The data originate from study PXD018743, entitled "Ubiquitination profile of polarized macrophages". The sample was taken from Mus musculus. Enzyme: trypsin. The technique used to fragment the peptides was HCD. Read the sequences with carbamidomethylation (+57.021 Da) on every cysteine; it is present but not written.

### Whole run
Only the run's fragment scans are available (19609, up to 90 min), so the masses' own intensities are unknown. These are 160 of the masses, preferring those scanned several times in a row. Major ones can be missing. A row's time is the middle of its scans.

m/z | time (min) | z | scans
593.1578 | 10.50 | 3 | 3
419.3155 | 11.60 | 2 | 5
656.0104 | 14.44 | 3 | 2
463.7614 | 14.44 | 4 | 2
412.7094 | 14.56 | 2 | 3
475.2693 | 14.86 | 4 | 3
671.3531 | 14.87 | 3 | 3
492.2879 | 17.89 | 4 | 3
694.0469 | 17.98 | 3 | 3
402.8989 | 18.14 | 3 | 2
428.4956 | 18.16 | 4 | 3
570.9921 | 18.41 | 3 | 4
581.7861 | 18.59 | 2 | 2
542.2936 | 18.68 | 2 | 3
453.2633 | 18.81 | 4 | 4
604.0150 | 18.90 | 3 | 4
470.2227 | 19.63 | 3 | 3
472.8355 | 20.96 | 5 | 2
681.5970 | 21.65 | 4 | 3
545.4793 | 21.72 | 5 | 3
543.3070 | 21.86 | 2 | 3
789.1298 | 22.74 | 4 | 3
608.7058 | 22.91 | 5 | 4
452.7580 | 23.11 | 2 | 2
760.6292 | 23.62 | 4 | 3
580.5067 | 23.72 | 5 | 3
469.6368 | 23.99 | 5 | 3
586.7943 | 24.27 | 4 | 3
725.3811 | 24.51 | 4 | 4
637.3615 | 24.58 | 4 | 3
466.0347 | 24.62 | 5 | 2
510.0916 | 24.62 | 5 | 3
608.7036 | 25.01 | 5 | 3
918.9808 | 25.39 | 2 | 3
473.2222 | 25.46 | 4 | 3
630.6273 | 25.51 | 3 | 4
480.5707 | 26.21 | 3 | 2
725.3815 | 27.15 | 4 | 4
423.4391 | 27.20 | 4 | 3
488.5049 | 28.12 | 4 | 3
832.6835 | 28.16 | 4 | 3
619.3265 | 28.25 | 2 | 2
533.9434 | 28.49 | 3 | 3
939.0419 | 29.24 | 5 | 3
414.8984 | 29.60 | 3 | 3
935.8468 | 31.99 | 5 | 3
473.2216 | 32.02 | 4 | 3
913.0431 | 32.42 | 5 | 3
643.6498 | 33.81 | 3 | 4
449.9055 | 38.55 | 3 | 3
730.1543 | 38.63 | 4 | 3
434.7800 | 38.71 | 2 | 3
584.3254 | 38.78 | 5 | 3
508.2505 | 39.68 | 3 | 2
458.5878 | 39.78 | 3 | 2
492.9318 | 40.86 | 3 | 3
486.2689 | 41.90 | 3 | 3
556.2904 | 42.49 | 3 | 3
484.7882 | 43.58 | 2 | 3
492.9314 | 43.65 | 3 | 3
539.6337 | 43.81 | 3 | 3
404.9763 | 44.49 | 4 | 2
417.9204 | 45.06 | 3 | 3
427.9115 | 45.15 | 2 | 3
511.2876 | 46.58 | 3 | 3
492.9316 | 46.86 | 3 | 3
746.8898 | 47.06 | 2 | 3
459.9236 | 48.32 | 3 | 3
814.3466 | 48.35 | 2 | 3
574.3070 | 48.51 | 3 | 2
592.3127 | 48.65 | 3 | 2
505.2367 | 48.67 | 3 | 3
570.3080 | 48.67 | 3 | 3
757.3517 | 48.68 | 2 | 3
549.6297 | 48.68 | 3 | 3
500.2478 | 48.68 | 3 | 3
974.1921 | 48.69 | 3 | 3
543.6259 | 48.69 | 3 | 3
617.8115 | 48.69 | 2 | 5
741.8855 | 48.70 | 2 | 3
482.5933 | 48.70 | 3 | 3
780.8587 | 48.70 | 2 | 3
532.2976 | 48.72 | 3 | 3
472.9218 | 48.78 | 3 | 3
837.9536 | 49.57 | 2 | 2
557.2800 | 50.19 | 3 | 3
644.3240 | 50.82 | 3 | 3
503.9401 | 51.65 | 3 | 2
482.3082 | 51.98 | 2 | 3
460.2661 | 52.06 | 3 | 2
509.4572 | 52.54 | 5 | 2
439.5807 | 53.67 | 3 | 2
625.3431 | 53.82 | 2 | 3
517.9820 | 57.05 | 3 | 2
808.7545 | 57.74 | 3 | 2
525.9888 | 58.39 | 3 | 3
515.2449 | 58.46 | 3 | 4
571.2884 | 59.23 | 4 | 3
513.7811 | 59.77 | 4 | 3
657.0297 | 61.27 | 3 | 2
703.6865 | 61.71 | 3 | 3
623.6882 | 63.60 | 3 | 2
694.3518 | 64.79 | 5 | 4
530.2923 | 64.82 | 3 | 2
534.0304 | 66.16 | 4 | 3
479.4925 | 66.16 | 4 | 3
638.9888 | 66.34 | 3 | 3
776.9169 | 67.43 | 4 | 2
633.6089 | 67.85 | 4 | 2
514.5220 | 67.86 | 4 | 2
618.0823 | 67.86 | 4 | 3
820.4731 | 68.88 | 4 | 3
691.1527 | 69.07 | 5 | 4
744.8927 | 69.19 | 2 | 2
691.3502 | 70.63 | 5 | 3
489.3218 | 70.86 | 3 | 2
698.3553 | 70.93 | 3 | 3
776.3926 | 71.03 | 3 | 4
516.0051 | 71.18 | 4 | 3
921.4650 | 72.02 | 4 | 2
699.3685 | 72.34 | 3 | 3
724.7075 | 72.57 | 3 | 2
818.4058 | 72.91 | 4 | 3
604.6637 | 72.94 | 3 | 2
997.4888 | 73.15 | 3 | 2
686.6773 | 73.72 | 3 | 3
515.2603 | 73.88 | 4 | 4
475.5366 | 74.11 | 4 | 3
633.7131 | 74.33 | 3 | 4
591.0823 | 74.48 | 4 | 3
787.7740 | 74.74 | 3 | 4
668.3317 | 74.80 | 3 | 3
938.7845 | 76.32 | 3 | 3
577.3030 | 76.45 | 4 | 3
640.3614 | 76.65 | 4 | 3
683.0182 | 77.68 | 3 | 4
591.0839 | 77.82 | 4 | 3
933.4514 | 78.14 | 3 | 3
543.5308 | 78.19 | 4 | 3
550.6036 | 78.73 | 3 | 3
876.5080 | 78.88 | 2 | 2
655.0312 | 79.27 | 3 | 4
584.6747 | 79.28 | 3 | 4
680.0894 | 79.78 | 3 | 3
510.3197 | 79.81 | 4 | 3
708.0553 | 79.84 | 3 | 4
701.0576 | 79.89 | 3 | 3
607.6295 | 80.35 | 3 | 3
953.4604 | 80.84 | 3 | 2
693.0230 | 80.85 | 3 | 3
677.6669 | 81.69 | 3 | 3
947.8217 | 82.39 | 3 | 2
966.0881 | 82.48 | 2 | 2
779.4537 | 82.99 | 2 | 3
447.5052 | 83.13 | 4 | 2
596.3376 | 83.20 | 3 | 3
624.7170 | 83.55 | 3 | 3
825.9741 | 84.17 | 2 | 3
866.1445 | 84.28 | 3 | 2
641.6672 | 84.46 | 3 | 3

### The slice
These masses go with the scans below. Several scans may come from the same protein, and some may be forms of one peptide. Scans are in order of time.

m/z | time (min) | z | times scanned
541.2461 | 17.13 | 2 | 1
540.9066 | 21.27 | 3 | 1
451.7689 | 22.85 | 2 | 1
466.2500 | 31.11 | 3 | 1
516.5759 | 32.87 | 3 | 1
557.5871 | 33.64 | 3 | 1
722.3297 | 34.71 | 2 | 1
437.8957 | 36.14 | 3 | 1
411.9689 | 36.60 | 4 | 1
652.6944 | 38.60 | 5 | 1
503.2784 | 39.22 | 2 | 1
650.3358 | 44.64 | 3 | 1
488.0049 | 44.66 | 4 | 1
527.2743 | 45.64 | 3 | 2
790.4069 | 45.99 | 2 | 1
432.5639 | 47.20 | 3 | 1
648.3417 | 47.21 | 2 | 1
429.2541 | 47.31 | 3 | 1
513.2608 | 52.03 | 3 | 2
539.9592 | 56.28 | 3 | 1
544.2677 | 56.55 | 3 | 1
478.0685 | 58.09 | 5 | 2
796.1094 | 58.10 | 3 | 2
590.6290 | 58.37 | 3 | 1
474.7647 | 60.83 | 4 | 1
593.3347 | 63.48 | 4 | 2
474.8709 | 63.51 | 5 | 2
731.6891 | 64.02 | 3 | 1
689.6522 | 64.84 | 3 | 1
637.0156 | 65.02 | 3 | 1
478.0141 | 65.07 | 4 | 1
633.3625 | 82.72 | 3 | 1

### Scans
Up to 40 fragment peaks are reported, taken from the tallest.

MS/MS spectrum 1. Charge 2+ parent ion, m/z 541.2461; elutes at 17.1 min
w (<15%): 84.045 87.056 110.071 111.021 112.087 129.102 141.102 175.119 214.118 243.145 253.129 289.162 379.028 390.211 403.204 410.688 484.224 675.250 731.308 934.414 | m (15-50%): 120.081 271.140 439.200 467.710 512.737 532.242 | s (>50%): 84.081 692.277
Ion assignments:
m/z 175.119: y1 +R
m/z 289.162: y2 +N
m/z 403.204: y3 +N
m/z 532.242: y4 +E
m/z 692.277: y5 +C
m/z 934.414: y6 +K[GG]
m/z 467.710: y6^2+
m/z 390.211: b2 +FK[GG]
m/z 675.250: y5-NH3
m/z 84.045: imm E-H2O
m/z 87.056: imm N
m/z 112.087: imm R-NH3
m/z 120.081: imm F
Matches:
- FK[GG]CENNR	99%
Source protein: Prolow-density lipoprotein receptor-related protein 1 (Lrp1, Q91ZX7)

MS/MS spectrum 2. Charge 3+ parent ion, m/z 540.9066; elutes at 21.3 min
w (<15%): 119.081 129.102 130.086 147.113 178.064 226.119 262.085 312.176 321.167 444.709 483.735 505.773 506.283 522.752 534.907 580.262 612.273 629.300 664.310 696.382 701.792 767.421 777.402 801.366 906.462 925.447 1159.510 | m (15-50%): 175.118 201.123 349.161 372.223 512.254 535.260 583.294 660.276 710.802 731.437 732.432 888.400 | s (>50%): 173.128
Ion assignments:
m/z 147.113: y1 +K
m/z 664.310: y4 +CK[GG]D
m/z 801.366: y5 +H
m/z 888.400: y6 +S
m/z 444.709: y6^2+
m/z 522.752: y8^2+ +GV
m/z 1159.510: y9 +D
m/z 580.262: y9^2+
m/z 660.276: y10^2+ +C
m/z 710.802: y11^2+ +T
m/z 201.123: b2 +SL
m/z 129.102: y1-H2O
m/z 130.086: y1-NH3
m/z 701.792: y11-H2O^2+
m/z 173.128: a2
m/z 534.907: prec-H2O^3+
m/z 262.085: int. TC
Matches:
- SLTCDGVSHCK[GG]DK	99%
Source protein: Prolow-density lipoprotein receptor-related protein 1 (Lrp1, Q91ZX7)

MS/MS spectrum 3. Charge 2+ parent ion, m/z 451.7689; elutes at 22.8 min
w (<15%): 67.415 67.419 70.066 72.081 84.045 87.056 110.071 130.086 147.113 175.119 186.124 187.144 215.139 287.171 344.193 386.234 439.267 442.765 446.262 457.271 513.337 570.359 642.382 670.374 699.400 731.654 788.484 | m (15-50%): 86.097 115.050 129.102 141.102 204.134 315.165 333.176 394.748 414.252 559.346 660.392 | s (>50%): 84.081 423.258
Ion assignments:
m/z 147.113: y1 +K
m/z 204.134: y2 +G
m/z 333.176: y3 +E
m/z 446.262: y4 +I
m/z 559.346: y5 +L
m/z 660.392: y6 +T
m/z 344.193: b2 +K[GG]T
m/z 457.271: b3 +L
m/z 570.359: b4 +I
m/z 699.400: b5 +E
m/z 129.102: y1-H2O
m/z 130.086: y1-NH3
m/z 186.124: y2-H2O
m/z 315.165: y3-H2O
m/z 642.382: y6-H2O
m/z 439.267: b3-H2O
m/z 442.765: prec-H2O^2+
m/z 84.045: imm E-H2O
m/z 84.081: imm K-NH3
m/z 86.097: imm L/I
Matches:
- K[GG]TLIEGK	99%
Source protein: Prolow-density lipoprotein receptor-related protein 1 (Lrp1, Q91ZX7)

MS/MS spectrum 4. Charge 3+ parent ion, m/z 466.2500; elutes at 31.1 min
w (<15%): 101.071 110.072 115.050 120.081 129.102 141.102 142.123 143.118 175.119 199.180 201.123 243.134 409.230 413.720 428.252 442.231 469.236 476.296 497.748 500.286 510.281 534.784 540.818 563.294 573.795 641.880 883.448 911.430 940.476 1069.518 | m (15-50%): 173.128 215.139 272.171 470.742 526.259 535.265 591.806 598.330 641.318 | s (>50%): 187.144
Ion assignments:
m/z 175.119: y1 +R
m/z 272.171: y2 +P
m/z 409.230: y3 +H
m/z 510.281: y4 +T
m/z 641.318: y5 +M
m/z 883.448: y6 +K[GG]
m/z 442.231: y6^2+
m/z 940.476: y7 +G
m/z 470.742: y7^2+
m/z 1069.518: y8 +E
m/z 535.265: y8^2+
m/z 591.806: y9^2+ +I
m/z 215.139: b2 +TL
m/z 563.294: b9^2+
m/z 526.259: y8-H2O^2+
m/z 187.144: a2
m/z 243.134: int. IE
m/z 110.072: imm H
Matches:
- TLIEGK[GG]MTHPR	99%
Source protein: Prolow-density lipoprotein receptor-related protein 1 (Lrp1, Q91ZX7)

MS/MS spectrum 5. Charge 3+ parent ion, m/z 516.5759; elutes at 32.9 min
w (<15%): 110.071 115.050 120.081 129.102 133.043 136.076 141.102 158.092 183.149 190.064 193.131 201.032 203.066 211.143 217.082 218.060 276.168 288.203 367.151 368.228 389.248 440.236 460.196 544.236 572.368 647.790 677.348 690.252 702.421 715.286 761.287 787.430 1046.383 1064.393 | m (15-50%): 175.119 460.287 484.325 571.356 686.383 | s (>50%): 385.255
Ion assignments:
m/z 175.119: y1 +R
m/z 288.203: y2 +L
m/z 385.255: y3 +P
m/z 193.131: y3^2+
m/z 484.325: y4 +V
m/z 571.356: y5 +S
m/z 686.383: y6 +D
m/z 787.430: y7 +T
m/z 218.060: b2 +GC
m/z 460.196: b3 +K[GG]
m/z 690.252: b5 +DN[Deamidated]
m/z 761.287: b6 +A
m/z 1064.393: b9 +TDS
m/z 158.092: y1-NH3
m/z 368.228: y3-NH3
m/z 1046.383: b9-H2O
m/z 190.064: a2
m/z 183.149: int. PL-CO
m/z 203.066: int. DS
m/z 211.143: int. PL
m/z 217.082: int. TD
m/z 544.236: int. K[GG]DN[Deamidated]A
m/z 133.043: imm C(cam)
Matches:
- GCK[GG]DN[Deamidated]ATDSVPLR	90%
Source protein: Prolow-density lipoprotein receptor-related protein 1 (Lrp1, Q91ZX7)

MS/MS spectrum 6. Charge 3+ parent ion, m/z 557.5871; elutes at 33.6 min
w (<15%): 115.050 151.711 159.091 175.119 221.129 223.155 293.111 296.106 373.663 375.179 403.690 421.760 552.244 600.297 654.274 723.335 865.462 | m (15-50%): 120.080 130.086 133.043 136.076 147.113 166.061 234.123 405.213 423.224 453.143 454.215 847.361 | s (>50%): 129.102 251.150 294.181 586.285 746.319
Ion assignments:
m/z 147.113: y1 +K
m/z 294.181: y2 +F
m/z 423.224: y3 +E
m/z 586.285: y4 +Y
m/z 746.319: y5 +C
m/z 373.663: y5^2+
m/z 847.361: y6 +T
m/z 251.150: b2 +LH
m/z 723.335: b5 +K[GG]DN[Deamidated]
m/z 129.102: y1-H2O
m/z 130.086: y1-NH3
m/z 405.213: y3-H2O
m/z 403.690: b6-H2O^2+
m/z 454.215: b7-H2O^2+
m/z 223.155: a2
m/z 293.111: int. YE
m/z 453.143: int. CYE
m/z 120.080: imm F
m/z 133.043: imm C(cam)
m/z 136.076: imm Y
Matches:
- LHK[GG]DN[Deamidated]TTCYEFK	90%
Source protein: Prolow-density lipoprotein receptor-related protein 1 (Lrp1, Q91ZX7)

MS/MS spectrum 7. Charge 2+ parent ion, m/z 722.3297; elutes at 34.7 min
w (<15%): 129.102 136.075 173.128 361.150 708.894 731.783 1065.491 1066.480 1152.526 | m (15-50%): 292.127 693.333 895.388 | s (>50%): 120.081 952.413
Ion assignments:
m/z 693.333: y5
m/z 895.388: y7 +SD
m/z 952.413: y8 +G
m/z 1065.491: y9 +L
m/z 1152.526: y10 +S
m/z 292.127: b3 +SGF
m/z 129.102: y1-H2O
m/z 361.150: b4-H2O
m/z 120.081: imm F
Matches:
- SGFSLGSDGK[GG]SCK	85%
- other	15%
Source protein: Prolow-density lipoprotein receptor-related protein 1 (Lrp1, Q91ZX7)

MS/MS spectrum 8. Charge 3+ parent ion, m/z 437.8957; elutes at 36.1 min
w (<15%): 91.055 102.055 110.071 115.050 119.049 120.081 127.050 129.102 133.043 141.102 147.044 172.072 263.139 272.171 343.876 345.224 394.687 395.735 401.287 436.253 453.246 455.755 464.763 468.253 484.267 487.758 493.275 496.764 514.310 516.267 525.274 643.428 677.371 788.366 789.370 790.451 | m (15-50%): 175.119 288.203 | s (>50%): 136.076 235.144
Ion assignments:
m/z 175.119: y1 +R
m/z 288.203: y2 +L
m/z 401.287: y3 +L
m/z 643.428: y4 +K[GG]
m/z 395.735: y5^2+ +M[Oxidation]
m/z 453.246: y6^2+ +D
m/z 496.764: y7^2+ +S
m/z 525.274: y8^2+ +G
m/z 263.139: b2 +YV
m/z 464.763: y7-CH4SO^2+
m/z 487.758: y7-H2O^2+
m/z 493.275: y8-CH4SO^2+
m/z 516.267: y8-H2O^2+
m/z 235.144: a2
m/z 136.076: imm Y
Matches:
- YVGSDM[Oxidation]K[GG]LLR	99%
Source protein: Prolow-density lipoprotein receptor-related protein 1 (Lrp1, Q91ZX7)

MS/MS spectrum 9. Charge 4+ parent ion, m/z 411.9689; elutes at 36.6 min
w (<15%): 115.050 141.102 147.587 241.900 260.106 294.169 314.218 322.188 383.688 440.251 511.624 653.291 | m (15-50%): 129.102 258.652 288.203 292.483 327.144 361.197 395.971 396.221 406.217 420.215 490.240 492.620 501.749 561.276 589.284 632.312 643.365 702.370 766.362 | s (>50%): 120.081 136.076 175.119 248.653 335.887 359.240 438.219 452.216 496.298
Ion assignments:
m/z 175.119: y1 +R
m/z 288.203: y2 +L
m/z 359.240: y3 +A
m/z 496.298: y4 +H
m/z 248.653: y4^2+
m/z 643.365: y5 +F
m/z 322.188: y5^2+
m/z 440.251: y7^2+ +HV
m/z 294.169: b2 +HR
m/z 147.587: b2^2+
m/z 327.144: b5^2+ +PM[Oxidation]D
m/z 766.362: b6 +L
m/z 383.688: b6^2+
m/z 452.216: b7^2+ +H
m/z 501.749: b8^2+ +V
m/z 589.284: b5-CH4SO
m/z 702.370: b6-CH4SO
m/z 395.971: prec-CH4SO^4+
m/z 120.081: imm F
m/z 396.221: prec-CH4SO^4+ isotope
Matches:
- HRPM[Oxidation]DLHVFHALR	98%
Source protein: Prolow-density lipoprotein receptor-related protein 1 (Lrp1, Q91ZX7)

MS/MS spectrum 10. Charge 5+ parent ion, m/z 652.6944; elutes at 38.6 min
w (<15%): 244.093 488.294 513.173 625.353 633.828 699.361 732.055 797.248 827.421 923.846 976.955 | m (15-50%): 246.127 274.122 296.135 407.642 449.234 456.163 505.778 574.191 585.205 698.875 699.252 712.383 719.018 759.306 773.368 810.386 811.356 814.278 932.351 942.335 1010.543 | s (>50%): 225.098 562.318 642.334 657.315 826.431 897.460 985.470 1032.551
Ion assignments:
m/z 488.294: y3 +K[GG]AR
m/z 625.353: y4 +H
m/z 712.383: y5 +S
m/z 826.431: y6 +N
m/z 897.460: y7 +A
m/z 449.234: y7^2+
m/z 1010.543: y8 +L
m/z 505.778: y8^2+
m/z 562.318: y9^2+ +L
m/z 642.334: y10^2+ +C
m/z 698.875: y11^2+ +I
m/z 985.470: y17^2+
m/z 657.315: y17^3+
m/z 719.018: y19^3+ +GK
m/z 773.368: y20^3+ +Y
m/z 225.098: b2 +SH
m/z 296.135: b3 +A
m/z 456.163: b4 +C
m/z 585.205: b5 +E
m/z 699.252: b6 +N
m/z 814.278: b7 +D
m/z 407.642: b7^2+
m/z 942.335: b8 +Q
m/z 932.351: b17^2+
m/z 633.828: y10-NH3^2+
m/z 976.955: y17-NH3^2+
m/z 797.248: b7-NH3
m/z 923.846: b17-NH3^2+
m/z 244.093: int. EN
m/z 246.127: int. IC-CO
m/z 274.122: int. IC
m/z 574.191: int. PGGCSD
Matches:
- SHACENDQYGKPGGCSDICLLANSHK[GG]AR	99%
Source protein: Prolow-density lipoprotein receptor-related protein 1 (Lrp1, Q91ZX7)

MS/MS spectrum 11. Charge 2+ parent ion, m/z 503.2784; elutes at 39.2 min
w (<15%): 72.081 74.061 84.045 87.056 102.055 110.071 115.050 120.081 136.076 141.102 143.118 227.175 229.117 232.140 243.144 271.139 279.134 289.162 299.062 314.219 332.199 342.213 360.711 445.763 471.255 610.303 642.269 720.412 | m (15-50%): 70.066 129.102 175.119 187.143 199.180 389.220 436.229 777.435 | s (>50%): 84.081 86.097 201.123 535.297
Ion assignments:
m/z 175.119: y1 +R
m/z 289.162: y2 +N
m/z 436.229: y3 +F
m/z 535.297: y4 +V
m/z 777.435: y5 +K[GG]
m/z 389.220: y5^2+
m/z 445.763: y6^2+ +I
m/z 229.117: b2 +DI
m/z 471.255: b3 +K[GG]
m/z 201.123: a2
m/z 314.219: int. K[GG]V-CO
m/z 342.213: int. K[GG]V
m/z 72.081: imm V
m/z 86.097: imm L/I
m/z 87.056: imm N
m/z 120.081: imm F
Matches:
- DIK[GG]VFNR	99%
Source protein: Prolow-density lipoprotein receptor-related protein 1 (Lrp1, Q91ZX7)

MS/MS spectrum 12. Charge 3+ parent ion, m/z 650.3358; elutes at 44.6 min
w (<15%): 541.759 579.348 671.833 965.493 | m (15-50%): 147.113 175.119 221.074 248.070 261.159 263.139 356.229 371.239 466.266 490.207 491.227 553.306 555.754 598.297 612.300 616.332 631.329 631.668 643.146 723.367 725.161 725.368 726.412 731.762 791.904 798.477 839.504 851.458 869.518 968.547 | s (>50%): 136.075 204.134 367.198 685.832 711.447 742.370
Ion assignments:
m/z 147.113: y1 +K
m/z 204.134: y2 +G
m/z 367.198: y3 +Y
m/z 466.266: y4 +V
m/z 579.348: y5 +L
m/z 726.412: y6 +F
m/z 839.504: y7 +L
m/z 968.547: y8 +E
m/z 553.306: y9^2+ +H
m/z 248.070: b2 +SC
m/z 490.207: b3 +K[GG]
m/z 491.227: b7^2+
m/z 555.754: b8^2+ +E
m/z 612.300: b9^2+ +L
m/z 685.832: b10^2+ +F
m/z 742.370: b11^2+ +L
m/z 791.904: b12^2+ +V
m/z 261.159: int. LF
m/z 263.139: int. VY
m/z 371.239: int. K[GG]K
m/z 136.075: imm Y
Matches:
- SCK[GG]KPEHELFLVYGK	95%
Source protein: Prolow-density lipoprotein receptor-related protein 1 (Lrp1, Q91ZX7)

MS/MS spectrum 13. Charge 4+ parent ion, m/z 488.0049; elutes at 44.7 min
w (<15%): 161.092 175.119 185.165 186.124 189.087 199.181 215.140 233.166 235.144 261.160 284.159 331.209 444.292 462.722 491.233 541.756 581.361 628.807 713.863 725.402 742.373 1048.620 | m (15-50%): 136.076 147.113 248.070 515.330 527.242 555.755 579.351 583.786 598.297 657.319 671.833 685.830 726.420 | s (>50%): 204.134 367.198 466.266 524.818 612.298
The same neutral mass as scan 12, in a different charge state and at about the same time. The peaks in common include that scan's b10^2+, b11^2+, y1, y2, y3, y4, y5 and y6.
Ion assignments:
m/z 147.113: y1 +K
m/z 204.134: y2 +G
m/z 367.198: y3 +Y
m/z 466.266: y4 +V
m/z 579.351: y5 +L
m/z 726.420: y6 +F
m/z 248.070: b2 +SC
m/z 491.233: b7^2+
m/z 555.755: b8^2+ +E
m/z 612.298: b9^2+ +L
m/z 685.830: b10^2+ +F
m/z 742.373: b11^2+ +L
m/z 186.124: y2-H2O
m/z 233.166: int. LF-CO
m/z 261.160: int. LF
m/z 136.076: imm Y
Matches:
- SCK[GG]KPEHELFLVYGK	60%
- SCKK[GG]PEHELFLVYGK	35%
Positional isomers that this scan does not fully resolve.
Source protein: Prolow-density lipoprotein receptor-related protein 1 (Lrp1, Q91ZX7)

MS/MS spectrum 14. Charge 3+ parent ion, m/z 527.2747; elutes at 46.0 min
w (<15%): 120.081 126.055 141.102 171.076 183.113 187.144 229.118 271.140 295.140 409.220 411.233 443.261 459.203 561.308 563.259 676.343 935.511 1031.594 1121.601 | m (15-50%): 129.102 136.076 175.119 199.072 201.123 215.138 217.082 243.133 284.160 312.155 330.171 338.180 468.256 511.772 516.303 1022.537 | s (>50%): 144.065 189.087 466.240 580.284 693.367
Ion assignments:
m/z 175.119: y1 +R
m/z 338.180: y2 +Y
m/z 409.220: y3 +A
m/z 466.240: y4 +G
m/z 580.284: y5 +N
m/z 693.367: y6 +L
m/z 935.511: y7 +K[GG]
m/z 468.256: y7^2+
m/z 1022.537: y8 +S
m/z 511.772: y8^2+
m/z 1121.601: y9 +V
m/z 561.308: y9^2+
m/z 217.082: b2 +DT
m/z 459.203: b4 +IE
m/z 563.259: y5-NH3
m/z 676.343: y6-NH3
m/z 199.072: b2-H2O
m/z 312.155: b3-H2O
m/z 189.087: a2
m/z 187.144: int. TI-CO
m/z 201.123: int. EV-CO
m/z 215.138: int. TI
m/z 229.118: int. EV
m/z 243.133: int. IE
m/z 443.261: int. SK[GG]L
m/z 136.076: imm Y
Matches:
- DTIEVSK[GG]LNGAYR	99%
Source protein: Prolow-density lipoprotein receptor-related protein 1 (Lrp1, Q91ZX7)

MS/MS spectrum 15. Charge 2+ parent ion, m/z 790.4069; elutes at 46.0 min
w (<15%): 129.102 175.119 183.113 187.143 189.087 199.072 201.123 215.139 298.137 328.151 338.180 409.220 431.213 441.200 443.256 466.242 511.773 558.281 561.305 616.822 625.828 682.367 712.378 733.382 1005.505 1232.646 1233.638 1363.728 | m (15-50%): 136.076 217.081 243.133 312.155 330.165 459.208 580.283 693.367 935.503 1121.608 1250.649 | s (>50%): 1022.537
The same neutral mass as scan 14, at another charge and at about the same time. Recurring here: scan 14's y4, y5, y6, y7, y8, y8^2+, y9 and y9^2+.
Ion assignments:
m/z 175.119: y1 +R
m/z 338.180: y2 +Y
m/z 409.220: y3 +A
m/z 466.242: y4 +G
m/z 580.283: y5 +N
m/z 693.367: y6 +L
m/z 935.503: y7 +K[GG]
m/z 1022.537: y8 +S
m/z 511.773: y8^2+
m/z 1121.608: y9 +V
m/z 561.305: y9^2+
m/z 1250.649: y10 +E
m/z 625.828: y10^2+
m/z 1363.728: y11 +I
m/z 682.367: y11^2+
m/z 217.081: b2 +DT
m/z 330.165: b3 +I
m/z 459.208: b4 +E
m/z 558.281: b5 +V
m/z 1005.505: y8-NH3
m/z 1232.646: y10-H2O
m/z 616.822: y10-H2O^2+
m/z 199.072: b2-H2O
m/z 312.155: b3-H2O
m/z 441.200: b4-H2O
m/z 189.087: a2
m/z 431.213: a4
m/z 187.143: int. TI-CO
m/z 215.139: int. TI
m/z 243.133: int. IE
m/z 136.076: imm Y
Matches:
- DTIEVSK[GG]LNGAYR	99%
Source protein: Prolow-density lipoprotein receptor-related protein 1 (Lrp1, Q91ZX7)

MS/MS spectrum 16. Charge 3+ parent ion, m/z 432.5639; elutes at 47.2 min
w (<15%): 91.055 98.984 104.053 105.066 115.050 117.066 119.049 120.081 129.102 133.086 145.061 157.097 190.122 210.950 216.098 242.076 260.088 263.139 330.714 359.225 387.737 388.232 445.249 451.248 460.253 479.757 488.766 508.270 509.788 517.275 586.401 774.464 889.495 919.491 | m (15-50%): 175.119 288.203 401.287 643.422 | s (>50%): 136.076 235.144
Compared with scan 8, the neutral mass is about 16.00 Da lighter. The peaks in common include that scan's b2, y1, y2, y3 and y4. Shifted by that mass, divided by the ion's charge: that scan's y5^2+ to 387.737, y6^2+ to 445.249, y7^2+ to 488.766, y8^2+ to 517.275.
Ion assignments:
m/z 175.119: y1 +R
m/z 288.203: y2 +L
m/z 401.287: y3 +L
m/z 643.422: y4 +K[GG]
m/z 774.464: y5 +M
m/z 387.737: y5^2+
m/z 889.495: y6 +D
m/z 445.249: y6^2+
m/z 488.766: y7^2+ +S
m/z 517.275: y8^2+ +G
m/z 263.139: b2 +YV
m/z 479.757: y7-H2O^2+
m/z 508.270: y8-H2O^2+
m/z 235.144: a2
m/z 117.066: int. GS-CO
m/z 129.102: int. VG-CO
m/z 145.061: int. GS
m/z 157.097: int. VG
m/z 242.076: int. GSD-H2O
m/z 260.088: int. GSD
m/z 104.053: imm M
m/z 136.076: imm Y
Matches:
- YVGSDMK[GG]LLR	99%
Source protein: Prolow-density lipoprotein receptor-related protein 1 (Lrp1, Q91ZX7)

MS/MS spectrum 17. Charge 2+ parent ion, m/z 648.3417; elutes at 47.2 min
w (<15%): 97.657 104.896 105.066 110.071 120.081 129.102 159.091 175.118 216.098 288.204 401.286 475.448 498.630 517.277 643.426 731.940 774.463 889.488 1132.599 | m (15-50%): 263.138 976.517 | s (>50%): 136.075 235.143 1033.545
Same neutral mass as scan 16, in a different charge state and at about the same time. The peaks in common include that scan's b2, y1, y2, y3, y4, y5, y6 and y8^2+.
Ion assignments:
m/z 175.118: y1 +R
m/z 288.204: y2 +L
m/z 401.286: y3 +L
m/z 643.426: y4 +K[GG]
m/z 774.463: y5 +M
m/z 889.488: y6 +D
m/z 976.517: y7 +S
m/z 1033.545: y8 +G
m/z 517.277: y8^2+
m/z 1132.599: y9 +V
m/z 263.138: b2 +YV
m/z 235.143: a2
m/z 136.075: imm Y
Matches:
- YVGSDMK[GG]LLR	99%
Source protein: Prolow-density lipoprotein receptor-related protein 1 (Lrp1, Q91ZX7)

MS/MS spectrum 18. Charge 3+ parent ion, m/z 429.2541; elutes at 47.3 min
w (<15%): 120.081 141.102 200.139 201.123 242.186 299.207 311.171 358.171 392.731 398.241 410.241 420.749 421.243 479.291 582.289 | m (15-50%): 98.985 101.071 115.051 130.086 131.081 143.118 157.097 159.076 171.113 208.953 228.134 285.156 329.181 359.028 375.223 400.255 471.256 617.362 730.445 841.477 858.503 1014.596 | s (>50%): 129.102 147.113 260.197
Ion assignments:
m/z 147.113: y1 +K
m/z 260.197: y2 +I
m/z 375.223: y3 +D
m/z 617.362: y4 +K[GG]
m/z 730.445: y5 +L
m/z 858.503: y6 +Q
m/z 479.291: y7^2+ +V
m/z 1014.596: y8 +G
m/z 159.076: b2 +TG
m/z 329.181: b4 +IG
m/z 129.102: y1-H2O
m/z 130.086: y1-NH3
m/z 242.186: y2-H2O
m/z 841.477: y6-NH3
m/z 420.749: y6-H2O^2+
m/z 421.243: y6-NH3^2+
m/z 311.171: b4-H2O
m/z 410.241: b5-H2O
m/z 131.081: a2
m/z 143.118: int. GI-CO
m/z 157.097: int. GV
m/z 171.113: int. GI
m/z 200.139: int. VQ-CO
m/z 228.134: int. VQ
m/z 285.156: int. GVQ
m/z 358.171: int. K[GG]D
m/z 398.241: int. IGVQ
m/z 471.256: int. LK[GG]D
m/z 101.071: imm Q
Matches:
- TGIGVQLK[GG]DIK	99%
Source protein: Prolow-density lipoprotein receptor-related protein 1 (Lrp1, Q91ZX7)

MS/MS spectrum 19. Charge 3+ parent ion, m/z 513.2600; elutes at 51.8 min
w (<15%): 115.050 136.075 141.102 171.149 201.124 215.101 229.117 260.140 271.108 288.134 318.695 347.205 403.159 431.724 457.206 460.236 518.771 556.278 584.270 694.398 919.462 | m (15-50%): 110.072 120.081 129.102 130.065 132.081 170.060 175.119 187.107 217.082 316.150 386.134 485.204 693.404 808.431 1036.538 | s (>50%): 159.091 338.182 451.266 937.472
Ion assignments:
m/z 175.119: y1 +R
m/z 338.182: y2 +Y
m/z 451.266: y3 +I
m/z 693.404: y4 +K[GG]
m/z 347.205: y4^2+
m/z 808.431: y5 +D
m/z 937.472: y6 +E
m/z 1036.538: y7 +V
m/z 518.771: y7^2+
m/z 288.134: b2 +WT
m/z 403.159: b3 +D
m/z 919.462: y6-H2O
m/z 460.236: y6-H2O^2+
m/z 260.140: a2
m/z 187.107: int. DV-CO
m/z 201.124: int. VE-CO
m/z 215.101: int. DV
m/z 217.082: int. TD
m/z 229.117: int. VE
m/z 316.150: int. TDV
m/z 136.075: imm Y
m/z 159.091: imm W
Matches:
- WTDVVEDK[GG]IYR	99%
Source protein: Prolow-density lipoprotein receptor-related protein 1 (Lrp1, Q91ZX7)

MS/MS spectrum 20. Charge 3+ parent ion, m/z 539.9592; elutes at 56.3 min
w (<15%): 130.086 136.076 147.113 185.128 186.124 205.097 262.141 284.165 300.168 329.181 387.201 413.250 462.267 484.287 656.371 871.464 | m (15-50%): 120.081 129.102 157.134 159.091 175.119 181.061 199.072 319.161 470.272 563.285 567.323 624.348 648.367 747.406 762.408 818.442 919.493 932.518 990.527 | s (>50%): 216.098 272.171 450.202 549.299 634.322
Ion assignments:
m/z 147.113: y1 +K
m/z 262.141: y2 +D
m/z 319.161: y3 +G
m/z 450.202: y4 +M
m/z 563.285: y5 +I
m/z 634.322: y6 +A
m/z 747.406: y7 +L
m/z 818.442: y8 +A
m/z 919.493: y9 +T
m/z 990.527: y10 +A
m/z 216.098: b2 +SQ
m/z 329.181: b3 +L
m/z 871.464: b8
m/z 129.102: y1-H2O
m/z 130.086: y1-NH3
m/z 199.072: b2-NH3
m/z 157.134: int. AL-CO
m/z 185.128: int. AL
m/z 272.171: int. GK[GG]-CO
m/z 300.168: int. GK[GG]
m/z 413.250: int. LGK[GG]
m/z 484.287: int. LGK[GG]A
Matches:
- SQLGK[GG]ATALAIMGDK	99%
Source protein: Prolow-density lipoprotein receptor-related protein 1 (Lrp1, Q91ZX7)

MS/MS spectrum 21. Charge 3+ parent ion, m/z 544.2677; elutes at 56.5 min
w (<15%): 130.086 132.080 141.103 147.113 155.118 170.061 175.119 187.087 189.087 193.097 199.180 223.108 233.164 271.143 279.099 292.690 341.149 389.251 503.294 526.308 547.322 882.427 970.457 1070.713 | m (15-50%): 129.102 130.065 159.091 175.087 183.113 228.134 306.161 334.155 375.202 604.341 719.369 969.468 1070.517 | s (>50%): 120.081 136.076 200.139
Ion assignments:
m/z 147.113: y1 +K
m/z 389.251: y2 +K[GG]
m/z 503.294: y3 +N
m/z 604.341: y4 +T
m/z 719.369: y5 +D
m/z 882.427: y6 +Y
m/z 969.468: y7 +S
m/z 1070.517: y8 +T
m/z 228.134: b2 +NL
m/z 375.202: b3 +F
m/z 129.102: y1-H2O
m/z 130.086: y1-NH3
m/z 200.139: a2
m/z 189.087: int. TS
m/z 279.099: int. YD
m/z 306.161: int. FW-CO
m/z 334.155: int. FW
m/z 120.081: imm F
m/z 136.076: imm Y
m/z 159.091: imm W
Matches:
- NLFWTSYDTNK[GG]K	99%
Source protein: Prolow-density lipoprotein receptor-related protein 1 (Lrp1, Q91ZX7)

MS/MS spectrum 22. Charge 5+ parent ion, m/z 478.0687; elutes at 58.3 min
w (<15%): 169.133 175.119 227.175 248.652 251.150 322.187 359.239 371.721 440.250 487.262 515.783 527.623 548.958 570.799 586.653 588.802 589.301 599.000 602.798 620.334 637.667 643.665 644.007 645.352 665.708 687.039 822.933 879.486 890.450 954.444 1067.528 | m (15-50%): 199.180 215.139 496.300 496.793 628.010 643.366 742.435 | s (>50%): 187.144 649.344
Against scan 9, this peptide measures about 741.46 Da heavier. Shared peaks include that scan's y1, y3, y4, y4^2+, y5, y5^2+ and y7^2+.
Ion assignments:
m/z 175.119: y1 +R
m/z 359.239: y3 +AL
m/z 496.300: y4 +H
m/z 248.652: y4^2+
m/z 643.366: y5 +F
m/z 322.187: y5^2+
m/z 742.435: y6 +V
m/z 371.721: y6^2+
m/z 879.486: y7 +H
m/z 440.250: y7^2+
m/z 496.793: y8^2+ +L
m/z 586.653: y14^3+
m/z 620.334: y15^3+ +T
m/z 649.344: y16^3+ +S
m/z 687.039: y17^3+ +I
m/z 215.139: b2 +TL
m/z 187.144: a2
m/z 199.180: int. LL-CO
m/z 227.175: int. LL
m/z 251.150: int. LH
Matches:
- TLLISTLHRPM[Oxidation]DLHVFHALR	99%
Source protein: Prolow-density lipoprotein receptor-related protein 1 (Lrp1, Q91ZX7)

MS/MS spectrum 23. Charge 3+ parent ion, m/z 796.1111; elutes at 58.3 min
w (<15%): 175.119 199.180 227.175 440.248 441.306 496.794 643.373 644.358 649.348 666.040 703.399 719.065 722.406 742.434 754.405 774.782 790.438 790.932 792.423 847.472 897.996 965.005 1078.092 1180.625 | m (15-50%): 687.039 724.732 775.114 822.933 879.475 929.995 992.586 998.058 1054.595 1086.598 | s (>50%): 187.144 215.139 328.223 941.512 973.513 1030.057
Same neutral mass as scan 22, in a different charge state and at about the same time. The peaks in common include that scan's b2, y1, y5, y6, y7^2+, y8^2+ and y17^3+.
Ion assignments:
m/z 175.119: y1 +R
m/z 643.373: y5
m/z 742.434: y6 +V
m/z 440.248: y7^2+ +H
m/z 992.586: y8 +L
m/z 496.794: y8^2+
m/z 879.475: y14^2+
m/z 929.995: y15^2+ +T
m/z 973.513: y16^2+ +S
m/z 1030.057: y17^2+ +I
m/z 687.039: y17^3+
m/z 1086.598: y18^2+ +L
m/z 724.732: y18^3+
m/z 215.139: b2 +TL
m/z 328.223: b3 +L
m/z 441.306: b4 +I
m/z 847.472: y14-CH4SO^2+
m/z 897.996: y15-CH4SO^2+
m/z 941.512: y16-CH4SO^2+
m/z 965.005: y16-NH3^2+
m/z 998.058: y17-CH4SO^2+
m/z 1054.595: y18-CH4SO^2+
m/z 1078.092: y18-NH3^2+
m/z 187.144: a2
m/z 774.782: prec-CH4SO^3+
m/z 790.438: prec-NH3^3+
m/z 199.180: int. LL-CO
m/z 227.175: int. LL
m/z 775.114: prec-CH4SO^3+ isotope
Matches:
- TLLISTLHRPM[Oxidation]DLHVFHALR	99%
Source protein: Prolow-density lipoprotein receptor-related protein 1 (Lrp1, Q91ZX7)

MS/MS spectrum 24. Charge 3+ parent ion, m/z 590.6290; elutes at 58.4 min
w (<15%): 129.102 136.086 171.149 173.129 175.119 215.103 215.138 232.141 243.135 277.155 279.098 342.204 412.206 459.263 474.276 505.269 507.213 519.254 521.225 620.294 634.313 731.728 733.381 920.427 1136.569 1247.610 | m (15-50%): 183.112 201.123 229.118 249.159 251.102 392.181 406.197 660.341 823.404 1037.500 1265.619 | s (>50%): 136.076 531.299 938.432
Ion assignments:
m/z 175.119: y1 +R
m/z 232.141: y2 +G
m/z 474.276: y3 +K[GG]
m/z 531.299: y4 +G
m/z 660.341: y5 +E
m/z 823.404: y6 +Y
m/z 412.206: y6^2+
m/z 938.432: y7 +D
m/z 1037.500: y8 +V
m/z 519.254: y8^2+
m/z 1136.569: y9 +V
m/z 1265.619: y10 +E
m/z 229.118: b2 +LD
m/z 392.181: b3 +Y
m/z 505.269: b4 +I
m/z 634.313: b5 +E
m/z 733.381: b6 +V
m/z 920.427: y7-H2O
m/z 1247.610: y10-H2O
m/z 201.123: a2
m/z 215.103: int. VD
m/z 215.138: int. IE-CO
m/z 243.135: int. IE
m/z 249.159: int. YI-CO
m/z 251.102: int. DY-CO
m/z 277.155: int. YI
m/z 279.098: int. DY
m/z 342.204: int. IEV
m/z 406.197: int. YIE
m/z 521.225: int. DYIE
m/z 136.076: imm Y
Matches:
- LDYIEVVDYEGK[GG]GR	99%
Source protein: Prolow-density lipoprotein receptor-related protein 1 (Lrp1, Q91ZX7)

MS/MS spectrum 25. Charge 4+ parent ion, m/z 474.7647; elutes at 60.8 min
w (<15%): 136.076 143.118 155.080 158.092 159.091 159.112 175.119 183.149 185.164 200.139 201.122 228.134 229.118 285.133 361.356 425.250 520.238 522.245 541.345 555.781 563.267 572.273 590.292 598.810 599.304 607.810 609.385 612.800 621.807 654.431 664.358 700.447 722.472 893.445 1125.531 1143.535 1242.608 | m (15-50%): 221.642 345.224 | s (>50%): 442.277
Ion assignments:
m/z 175.119: y1 +R
m/z 345.224: y3 +GL
m/z 442.277: y4 +P
m/z 221.642: y4^2+
m/z 541.345: y5 +V
m/z 654.431: y6 +L
m/z 229.118: b2 +ID
m/z 893.445: b7
m/z 1143.535: b9 +YS
m/z 572.273: b9^2+
m/z 1242.608: b10 +V
m/z 621.807: b10^2+
m/z 158.092: y1-NH3
m/z 425.250: y4-NH3
m/z 1125.531: b9-H2O
m/z 563.267: b9-H2O^2+
m/z 612.800: b10-H2O^2+
m/z 201.122: a2
m/z 155.080: int. PG
m/z 136.076: imm Y
Matches:
- IDLHK[GG]GDYSVLVPGLR	99%
Source protein: Prolow-density lipoprotein receptor-related protein 1 (Lrp1, Q91ZX7)

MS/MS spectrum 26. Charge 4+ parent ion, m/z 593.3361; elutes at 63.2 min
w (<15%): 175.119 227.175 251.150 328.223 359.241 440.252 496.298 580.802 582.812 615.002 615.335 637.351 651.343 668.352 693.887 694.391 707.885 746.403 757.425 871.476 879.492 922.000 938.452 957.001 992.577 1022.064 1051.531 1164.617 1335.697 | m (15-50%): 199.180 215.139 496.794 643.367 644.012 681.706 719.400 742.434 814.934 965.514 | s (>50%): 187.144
Against scan 22, this peptide measures about 15.99 Da lighter. Recurring here: scan 22's y1, y3, y4, y5, y6, y7, y7^2+ and y8^2+. Moved by the same mass, divided by the ion's charge: scan 22's y15^3+ to 615.002, y16^3+ to 644.012, y17^3+ to 681.706.
Ion assignments:
m/z 175.119: y1 +R
m/z 359.241: y3 +AL
m/z 496.298: y4 +H
m/z 643.367: y5 +F
m/z 742.434: y6 +V
m/z 879.492: y7 +H
m/z 440.252: y7^2+
m/z 992.577: y8 +L
m/z 496.794: y8^2+
m/z 1335.697: y11 +PMD
m/z 668.352: y11^2+
m/z 746.403: y12^2+ +R
m/z 814.934: y13^2+ +H
m/z 871.476: y14^2+ +L
m/z 922.000: y15^2+ +T
m/z 615.002: y15^3+
m/z 965.514: y16^2+ +S
m/z 644.012: y16^3+
m/z 1022.064: y17^2+ +I
m/z 681.706: y17^3+
m/z 719.400: y18^3+ +L
m/z 215.139: b2 +TL
m/z 328.223: b3 +L
m/z 957.001: y16-NH3^2+
m/z 187.144: a2
m/z 199.180: int. LL-CO
m/z 227.175: int. LL
m/z 251.150: int. LH
m/z 615.335: y15^3+ isotope
Matches:
- TLLISTLHRPMDLHVFHALR	99%
Source protein: Prolow-density lipoprotein receptor-related protein 1 (Lrp1, Q91ZX7)

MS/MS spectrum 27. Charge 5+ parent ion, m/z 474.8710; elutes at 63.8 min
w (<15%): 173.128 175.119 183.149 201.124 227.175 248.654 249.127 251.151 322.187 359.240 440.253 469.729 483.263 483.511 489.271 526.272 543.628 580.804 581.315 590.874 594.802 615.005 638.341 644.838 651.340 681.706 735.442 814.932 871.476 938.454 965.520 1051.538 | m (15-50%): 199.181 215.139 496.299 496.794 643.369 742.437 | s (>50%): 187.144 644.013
Same neutral mass as scan 26, in a different charge state. Recurring here: that scan's y7^2+, y8^2+, y13^2+, y14^2+, y15^3+, y16^2+, y16^3+ and y17^3+.
Ion assignments:
m/z 175.119: y1 +R
m/z 359.240: y3 +AL
m/z 496.299: y4 +H
m/z 248.654: y4^2+
m/z 643.369: y5 +F
m/z 322.187: y5^2+
m/z 742.437: y6 +V
m/z 440.253: y7^2+ +H
m/z 496.794: y8^2+ +L
m/z 814.932: y13^2+
m/z 871.476: y14^2+ +L
m/z 581.315: y14^3+
m/z 615.005: y15^3+ +T
m/z 965.520: y16^2+ +S
m/z 644.013: y16^3+
m/z 681.706: y17^3+ +I
m/z 215.139: b2 +TL
m/z 187.144: a2
m/z 173.128: int. IS-CO
m/z 199.181: int. LL-CO
m/z 201.124: int. IS
m/z 227.175: int. LL
m/z 251.151: int. LH
Matches:
- TLLISTLHRPMDLHVFHALR	99%
Source protein: Prolow-density lipoprotein receptor-related protein 1 (Lrp1, Q91ZX7)

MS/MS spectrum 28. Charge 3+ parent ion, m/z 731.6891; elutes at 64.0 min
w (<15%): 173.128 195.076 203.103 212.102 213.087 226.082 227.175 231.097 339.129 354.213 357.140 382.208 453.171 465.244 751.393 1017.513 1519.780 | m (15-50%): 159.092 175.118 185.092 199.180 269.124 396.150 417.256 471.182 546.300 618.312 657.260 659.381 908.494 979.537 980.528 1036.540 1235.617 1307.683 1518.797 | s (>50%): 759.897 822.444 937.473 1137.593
Ion assignments:
m/z 175.118: y1 +R
m/z 417.256: y2 +K[GG]
m/z 546.300: y3 +E
m/z 659.381: y4 +L
m/z 822.444: y5 +Y
m/z 937.473: y6 +D
m/z 1036.540: y7 +V
m/z 1137.593: y8 +T
m/z 1307.683: y10 +GL
m/z 1518.797: y12 +PN
m/z 759.897: y12^2+
m/z 231.097: b2 +ET
m/z 213.087: b2-H2O
m/z 357.140: b4-H2O
m/z 471.182: b6-H2O
m/z 657.260: b7-H2O
m/z 203.103: a2
m/z 212.102: int. PN
m/z 269.124: int. PNG
m/z 382.208: int. PNGL
m/z 159.092: imm W
Matches:
- ETGSGGWPNGLTVDYLEK[GG]R	99%
Source protein: Prolow-density lipoprotein receptor-related protein 1 (Lrp1, Q91ZX7)

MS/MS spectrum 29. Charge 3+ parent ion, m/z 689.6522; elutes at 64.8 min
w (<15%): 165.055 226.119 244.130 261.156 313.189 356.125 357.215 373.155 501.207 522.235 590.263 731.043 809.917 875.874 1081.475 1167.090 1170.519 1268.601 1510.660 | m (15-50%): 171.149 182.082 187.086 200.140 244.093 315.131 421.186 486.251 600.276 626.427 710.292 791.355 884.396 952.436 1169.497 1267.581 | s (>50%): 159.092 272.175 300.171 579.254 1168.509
Ion assignments:
m/z 261.156: y2 +NK
m/z 421.186: y3 +C
m/z 522.235: y4 +T
m/z 579.254: y5 +G
m/z 710.292: y6 +M
m/z 952.436: y7 +K[GG]
m/z 1081.475: y8 +E
m/z 1168.509: y9 +S
m/z 1267.581: y10 +V
m/z 1510.660: y12 +DQ
m/z 791.355: y13^2+ +A
m/z 884.396: y14^2+ +W
m/z 300.171: b2 +LW
m/z 486.251: b3 +W
m/z 244.130: y2-NH3
m/z 875.874: y14-NH3^2+
m/z 272.175: a2
m/z 244.093: int. DQ
m/z 315.131: int. ADQ
m/z 501.207: int. WADQ
m/z 590.263: int. SEK[GG]M
m/z 159.092: imm W
Matches:
- LWWADQVSEK[GG]MGTCNK	99%
Source protein: Prolow-density lipoprotein receptor-related protein 1 (Lrp1, Q91ZX7)

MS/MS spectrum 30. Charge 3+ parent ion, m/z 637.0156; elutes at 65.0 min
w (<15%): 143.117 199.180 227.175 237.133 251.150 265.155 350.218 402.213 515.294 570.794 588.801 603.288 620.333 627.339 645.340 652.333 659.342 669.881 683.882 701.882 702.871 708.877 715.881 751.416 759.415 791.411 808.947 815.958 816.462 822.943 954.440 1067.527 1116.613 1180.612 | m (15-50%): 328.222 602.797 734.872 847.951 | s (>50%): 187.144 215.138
Relative to scan 22, this peptide measures about 477.28 Da lighter. Recurring here: that scan's b2. Moved by the same mass: scan 22's y6 to 265.155 (y2 here), y7 to 402.213 (y3 here).
Ion assignments:
m/z 265.155: y2 +VF
m/z 402.213: y3 +H
m/z 515.294: y4 +L
m/z 734.872: y12^2+
m/z 791.411: y13^2+ +I
m/z 847.951: y14^2+ +L
m/z 215.138: b2 +TL
m/z 328.222: b3 +L
m/z 822.943: b14^2+
m/z 702.871: y12-CH4SO^2+
m/z 759.415: y13-CH4SO^2+
m/z 815.958: y14-CH4SO^2+
m/z 187.144: a2
m/z 199.180: int. LL-CO
m/z 227.175: int. LL
m/z 237.133: int. HV
m/z 251.150: int. LH
m/z 350.218: int. LHV
m/z 816.462: y14-CH4SO^2+ isotope
Matches:
- TLLISTLHRPM[Oxidation]DLHVF	85%
- other	15%
Source protein: Prolow-density lipoprotein receptor-related protein 1 (Lrp1, Q91ZX7)

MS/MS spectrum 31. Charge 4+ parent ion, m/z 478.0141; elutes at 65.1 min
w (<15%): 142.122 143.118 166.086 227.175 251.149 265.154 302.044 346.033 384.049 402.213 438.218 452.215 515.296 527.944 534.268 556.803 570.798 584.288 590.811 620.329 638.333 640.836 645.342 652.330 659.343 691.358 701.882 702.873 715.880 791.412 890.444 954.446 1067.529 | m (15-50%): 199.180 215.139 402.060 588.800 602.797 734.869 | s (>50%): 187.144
Same neutral mass as scan 30, in a different charge state and at about the same time. The peaks in common include that scan's b2, y2, y3, y4, y12^2+ and y13^2+.
Ion assignments:
m/z 166.086: y1 +F
m/z 265.154: y2 +V
m/z 402.213: y3 +H
m/z 515.296: y4 +L
m/z 584.288: y9^2+
m/z 640.836: y10^2+ +L
m/z 691.358: y11^2+ +T
m/z 734.869: y12^2+ +S
m/z 791.412: y13^2+ +I
m/z 527.944: y13^3+
m/z 215.139: b2 +TL
m/z 702.873: y12-CH4SO^2+
m/z 187.144: a2
m/z 199.180: int. LL-CO
m/z 227.175: int. LL
m/z 251.149: int. LH
Matches:
- TLLISTLHRPM[Oxidation]DLHVF	98%
Source protein: Prolow-density lipoprotein receptor-related protein 1 (Lrp1, Q91ZX7)

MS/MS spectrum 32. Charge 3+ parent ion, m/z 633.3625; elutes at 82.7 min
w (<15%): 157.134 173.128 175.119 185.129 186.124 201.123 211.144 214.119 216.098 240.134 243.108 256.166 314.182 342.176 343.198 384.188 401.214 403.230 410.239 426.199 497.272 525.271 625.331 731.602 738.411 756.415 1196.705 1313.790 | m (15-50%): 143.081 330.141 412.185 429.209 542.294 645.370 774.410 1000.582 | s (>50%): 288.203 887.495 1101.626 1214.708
Ion assignments:
m/z 175.119: y1 +R
m/z 288.203: y2 +I
m/z 403.230: y3 +D
m/z 645.370: y4 +K[GG]
m/z 774.410: y5 +E
m/z 887.495: y6 +I
m/z 1000.582: y7 +L
m/z 1101.626: y8 +T
m/z 1214.708: y9 +L
m/z 1313.790: y10 +V
m/z 143.081: b2 +AA
m/z 256.166: b3 +L
m/z 343.198: b4 +S
m/z 314.182: y4-H2O^2+
m/z 1196.705: y9-H2O
m/z 157.134: int. AL-CO
m/z 173.128: int. LS-CO
m/z 185.129: int. AL
m/z 186.124: int. NV-CO
m/z 201.123: int. LS
m/z 214.119: int. NV
m/z 216.098: int. SGA
m/z 243.108: int. GAN
m/z 330.141: int. SGAN
m/z 342.176: int. GANV
Matches:
- AALSGANVLTLIEK[GG]DIR	99%
Source protein: Prolow-density lipoprotein receptor-related protein 1 (Lrp1, Q91ZX7)

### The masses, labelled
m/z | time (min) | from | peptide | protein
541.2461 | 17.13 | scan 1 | FK[GG]CENNR | Lrp1
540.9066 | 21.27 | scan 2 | SLTCDGVSHCK[GG]DK | Lrp1
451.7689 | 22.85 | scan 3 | K[GG]TLIEGK | Lrp1
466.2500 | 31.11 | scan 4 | TLIEGK[GG]MTHPR | Lrp1
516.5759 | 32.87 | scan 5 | GCK[GG]DN[Deamidated]ATDSVPLR | Lrp1
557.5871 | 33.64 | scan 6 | LHK[GG]DN[Deamidated]TTCYEFK | Lrp1
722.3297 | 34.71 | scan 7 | SGFSLGSDGK[GG]SCK | Lrp1
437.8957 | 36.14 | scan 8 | YVGSDM[Oxidation]K[GG]LLR | Lrp1
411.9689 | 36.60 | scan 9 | HRPM[Oxidation]DLHVFHALR | Lrp1
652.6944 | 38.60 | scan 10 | SHACENDQYGKPGGCSDICLLANSHK[GG]AR | Lrp1
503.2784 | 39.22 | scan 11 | DIK[GG]VFNR | Lrp1
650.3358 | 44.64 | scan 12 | SCK[GG]KPEHELFLVYGK | Lrp1
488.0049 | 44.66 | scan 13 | SCK[GG]KPEHELFLVYGK (site uncertain) | Lrp1
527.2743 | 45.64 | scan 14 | DTIEVSK[GG]LNGAYR | Lrp1
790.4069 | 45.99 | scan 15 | DTIEVSK[GG]LNGAYR | Lrp1
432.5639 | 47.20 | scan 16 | YVGSDMK[GG]LLR | Lrp1
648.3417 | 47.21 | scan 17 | YVGSDMK[GG]LLR | Lrp1
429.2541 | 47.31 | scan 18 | TGIGVQLK[GG]DIK | Lrp1
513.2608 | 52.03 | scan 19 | WTDVVEDK[GG]IYR | Lrp1
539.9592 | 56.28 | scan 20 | SQLGK[GG]ATALAIMGDK | Lrp1
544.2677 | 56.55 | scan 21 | NLFWTSYDTNK[GG]K | Lrp1
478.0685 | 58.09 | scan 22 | TLLISTLHRPM[Oxidation]DLHVFHALR | Lrp1
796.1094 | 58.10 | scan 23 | TLLISTLHRPM[Oxidation]DLHVFHALR | Lrp1
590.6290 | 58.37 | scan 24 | LDYIEVVDYEGK[GG]GR | Lrp1
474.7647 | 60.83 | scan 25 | IDLHK[GG]GDYSVLVPGLR | Lrp1
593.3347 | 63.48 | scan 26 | TLLISTLHRPMDLHVFHALR | Lrp1
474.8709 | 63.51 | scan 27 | TLLISTLHRPMDLHVFHALR | Lrp1
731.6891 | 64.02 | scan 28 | ETGSGGWPNGLTVDYLEK[GG]R | Lrp1
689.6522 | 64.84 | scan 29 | LWWADQVSEK[GG]MGTCNK | Lrp1
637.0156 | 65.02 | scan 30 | TLLISTLHRPM[Oxidation]DLHVF | Lrp1
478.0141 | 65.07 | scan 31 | TLLISTLHRPM[Oxidation]DLHVF | Lrp1
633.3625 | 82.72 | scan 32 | AALSGANVLTLIEK[GG]DIR | Lrp1

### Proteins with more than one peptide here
- Scans 1, 2, 3, 4, 5, 6, 7, 8, 9, 10, 11, 12, 13, 14, 15, 16, 17, 18, 19, 20, 21, 22, 23, 24, 25, 26, 27, 28, 29, 30, 31 and 32: 24 peptides of Prolow-density lipoprotein receptor-related protein 1 (Lrp1, Q91ZX7). These scans cover residues 389-402, 476-503, 509-533, 641-652, 901-907, 1283-1298, 1314-1324, 1430-1448, 1572-1583, 1672-1683, 1785-1815, 2124-2151, 2362-2378, 2449-2458, 2542-2554, 3125-3137 and 3267-3286 of its 4545 residues.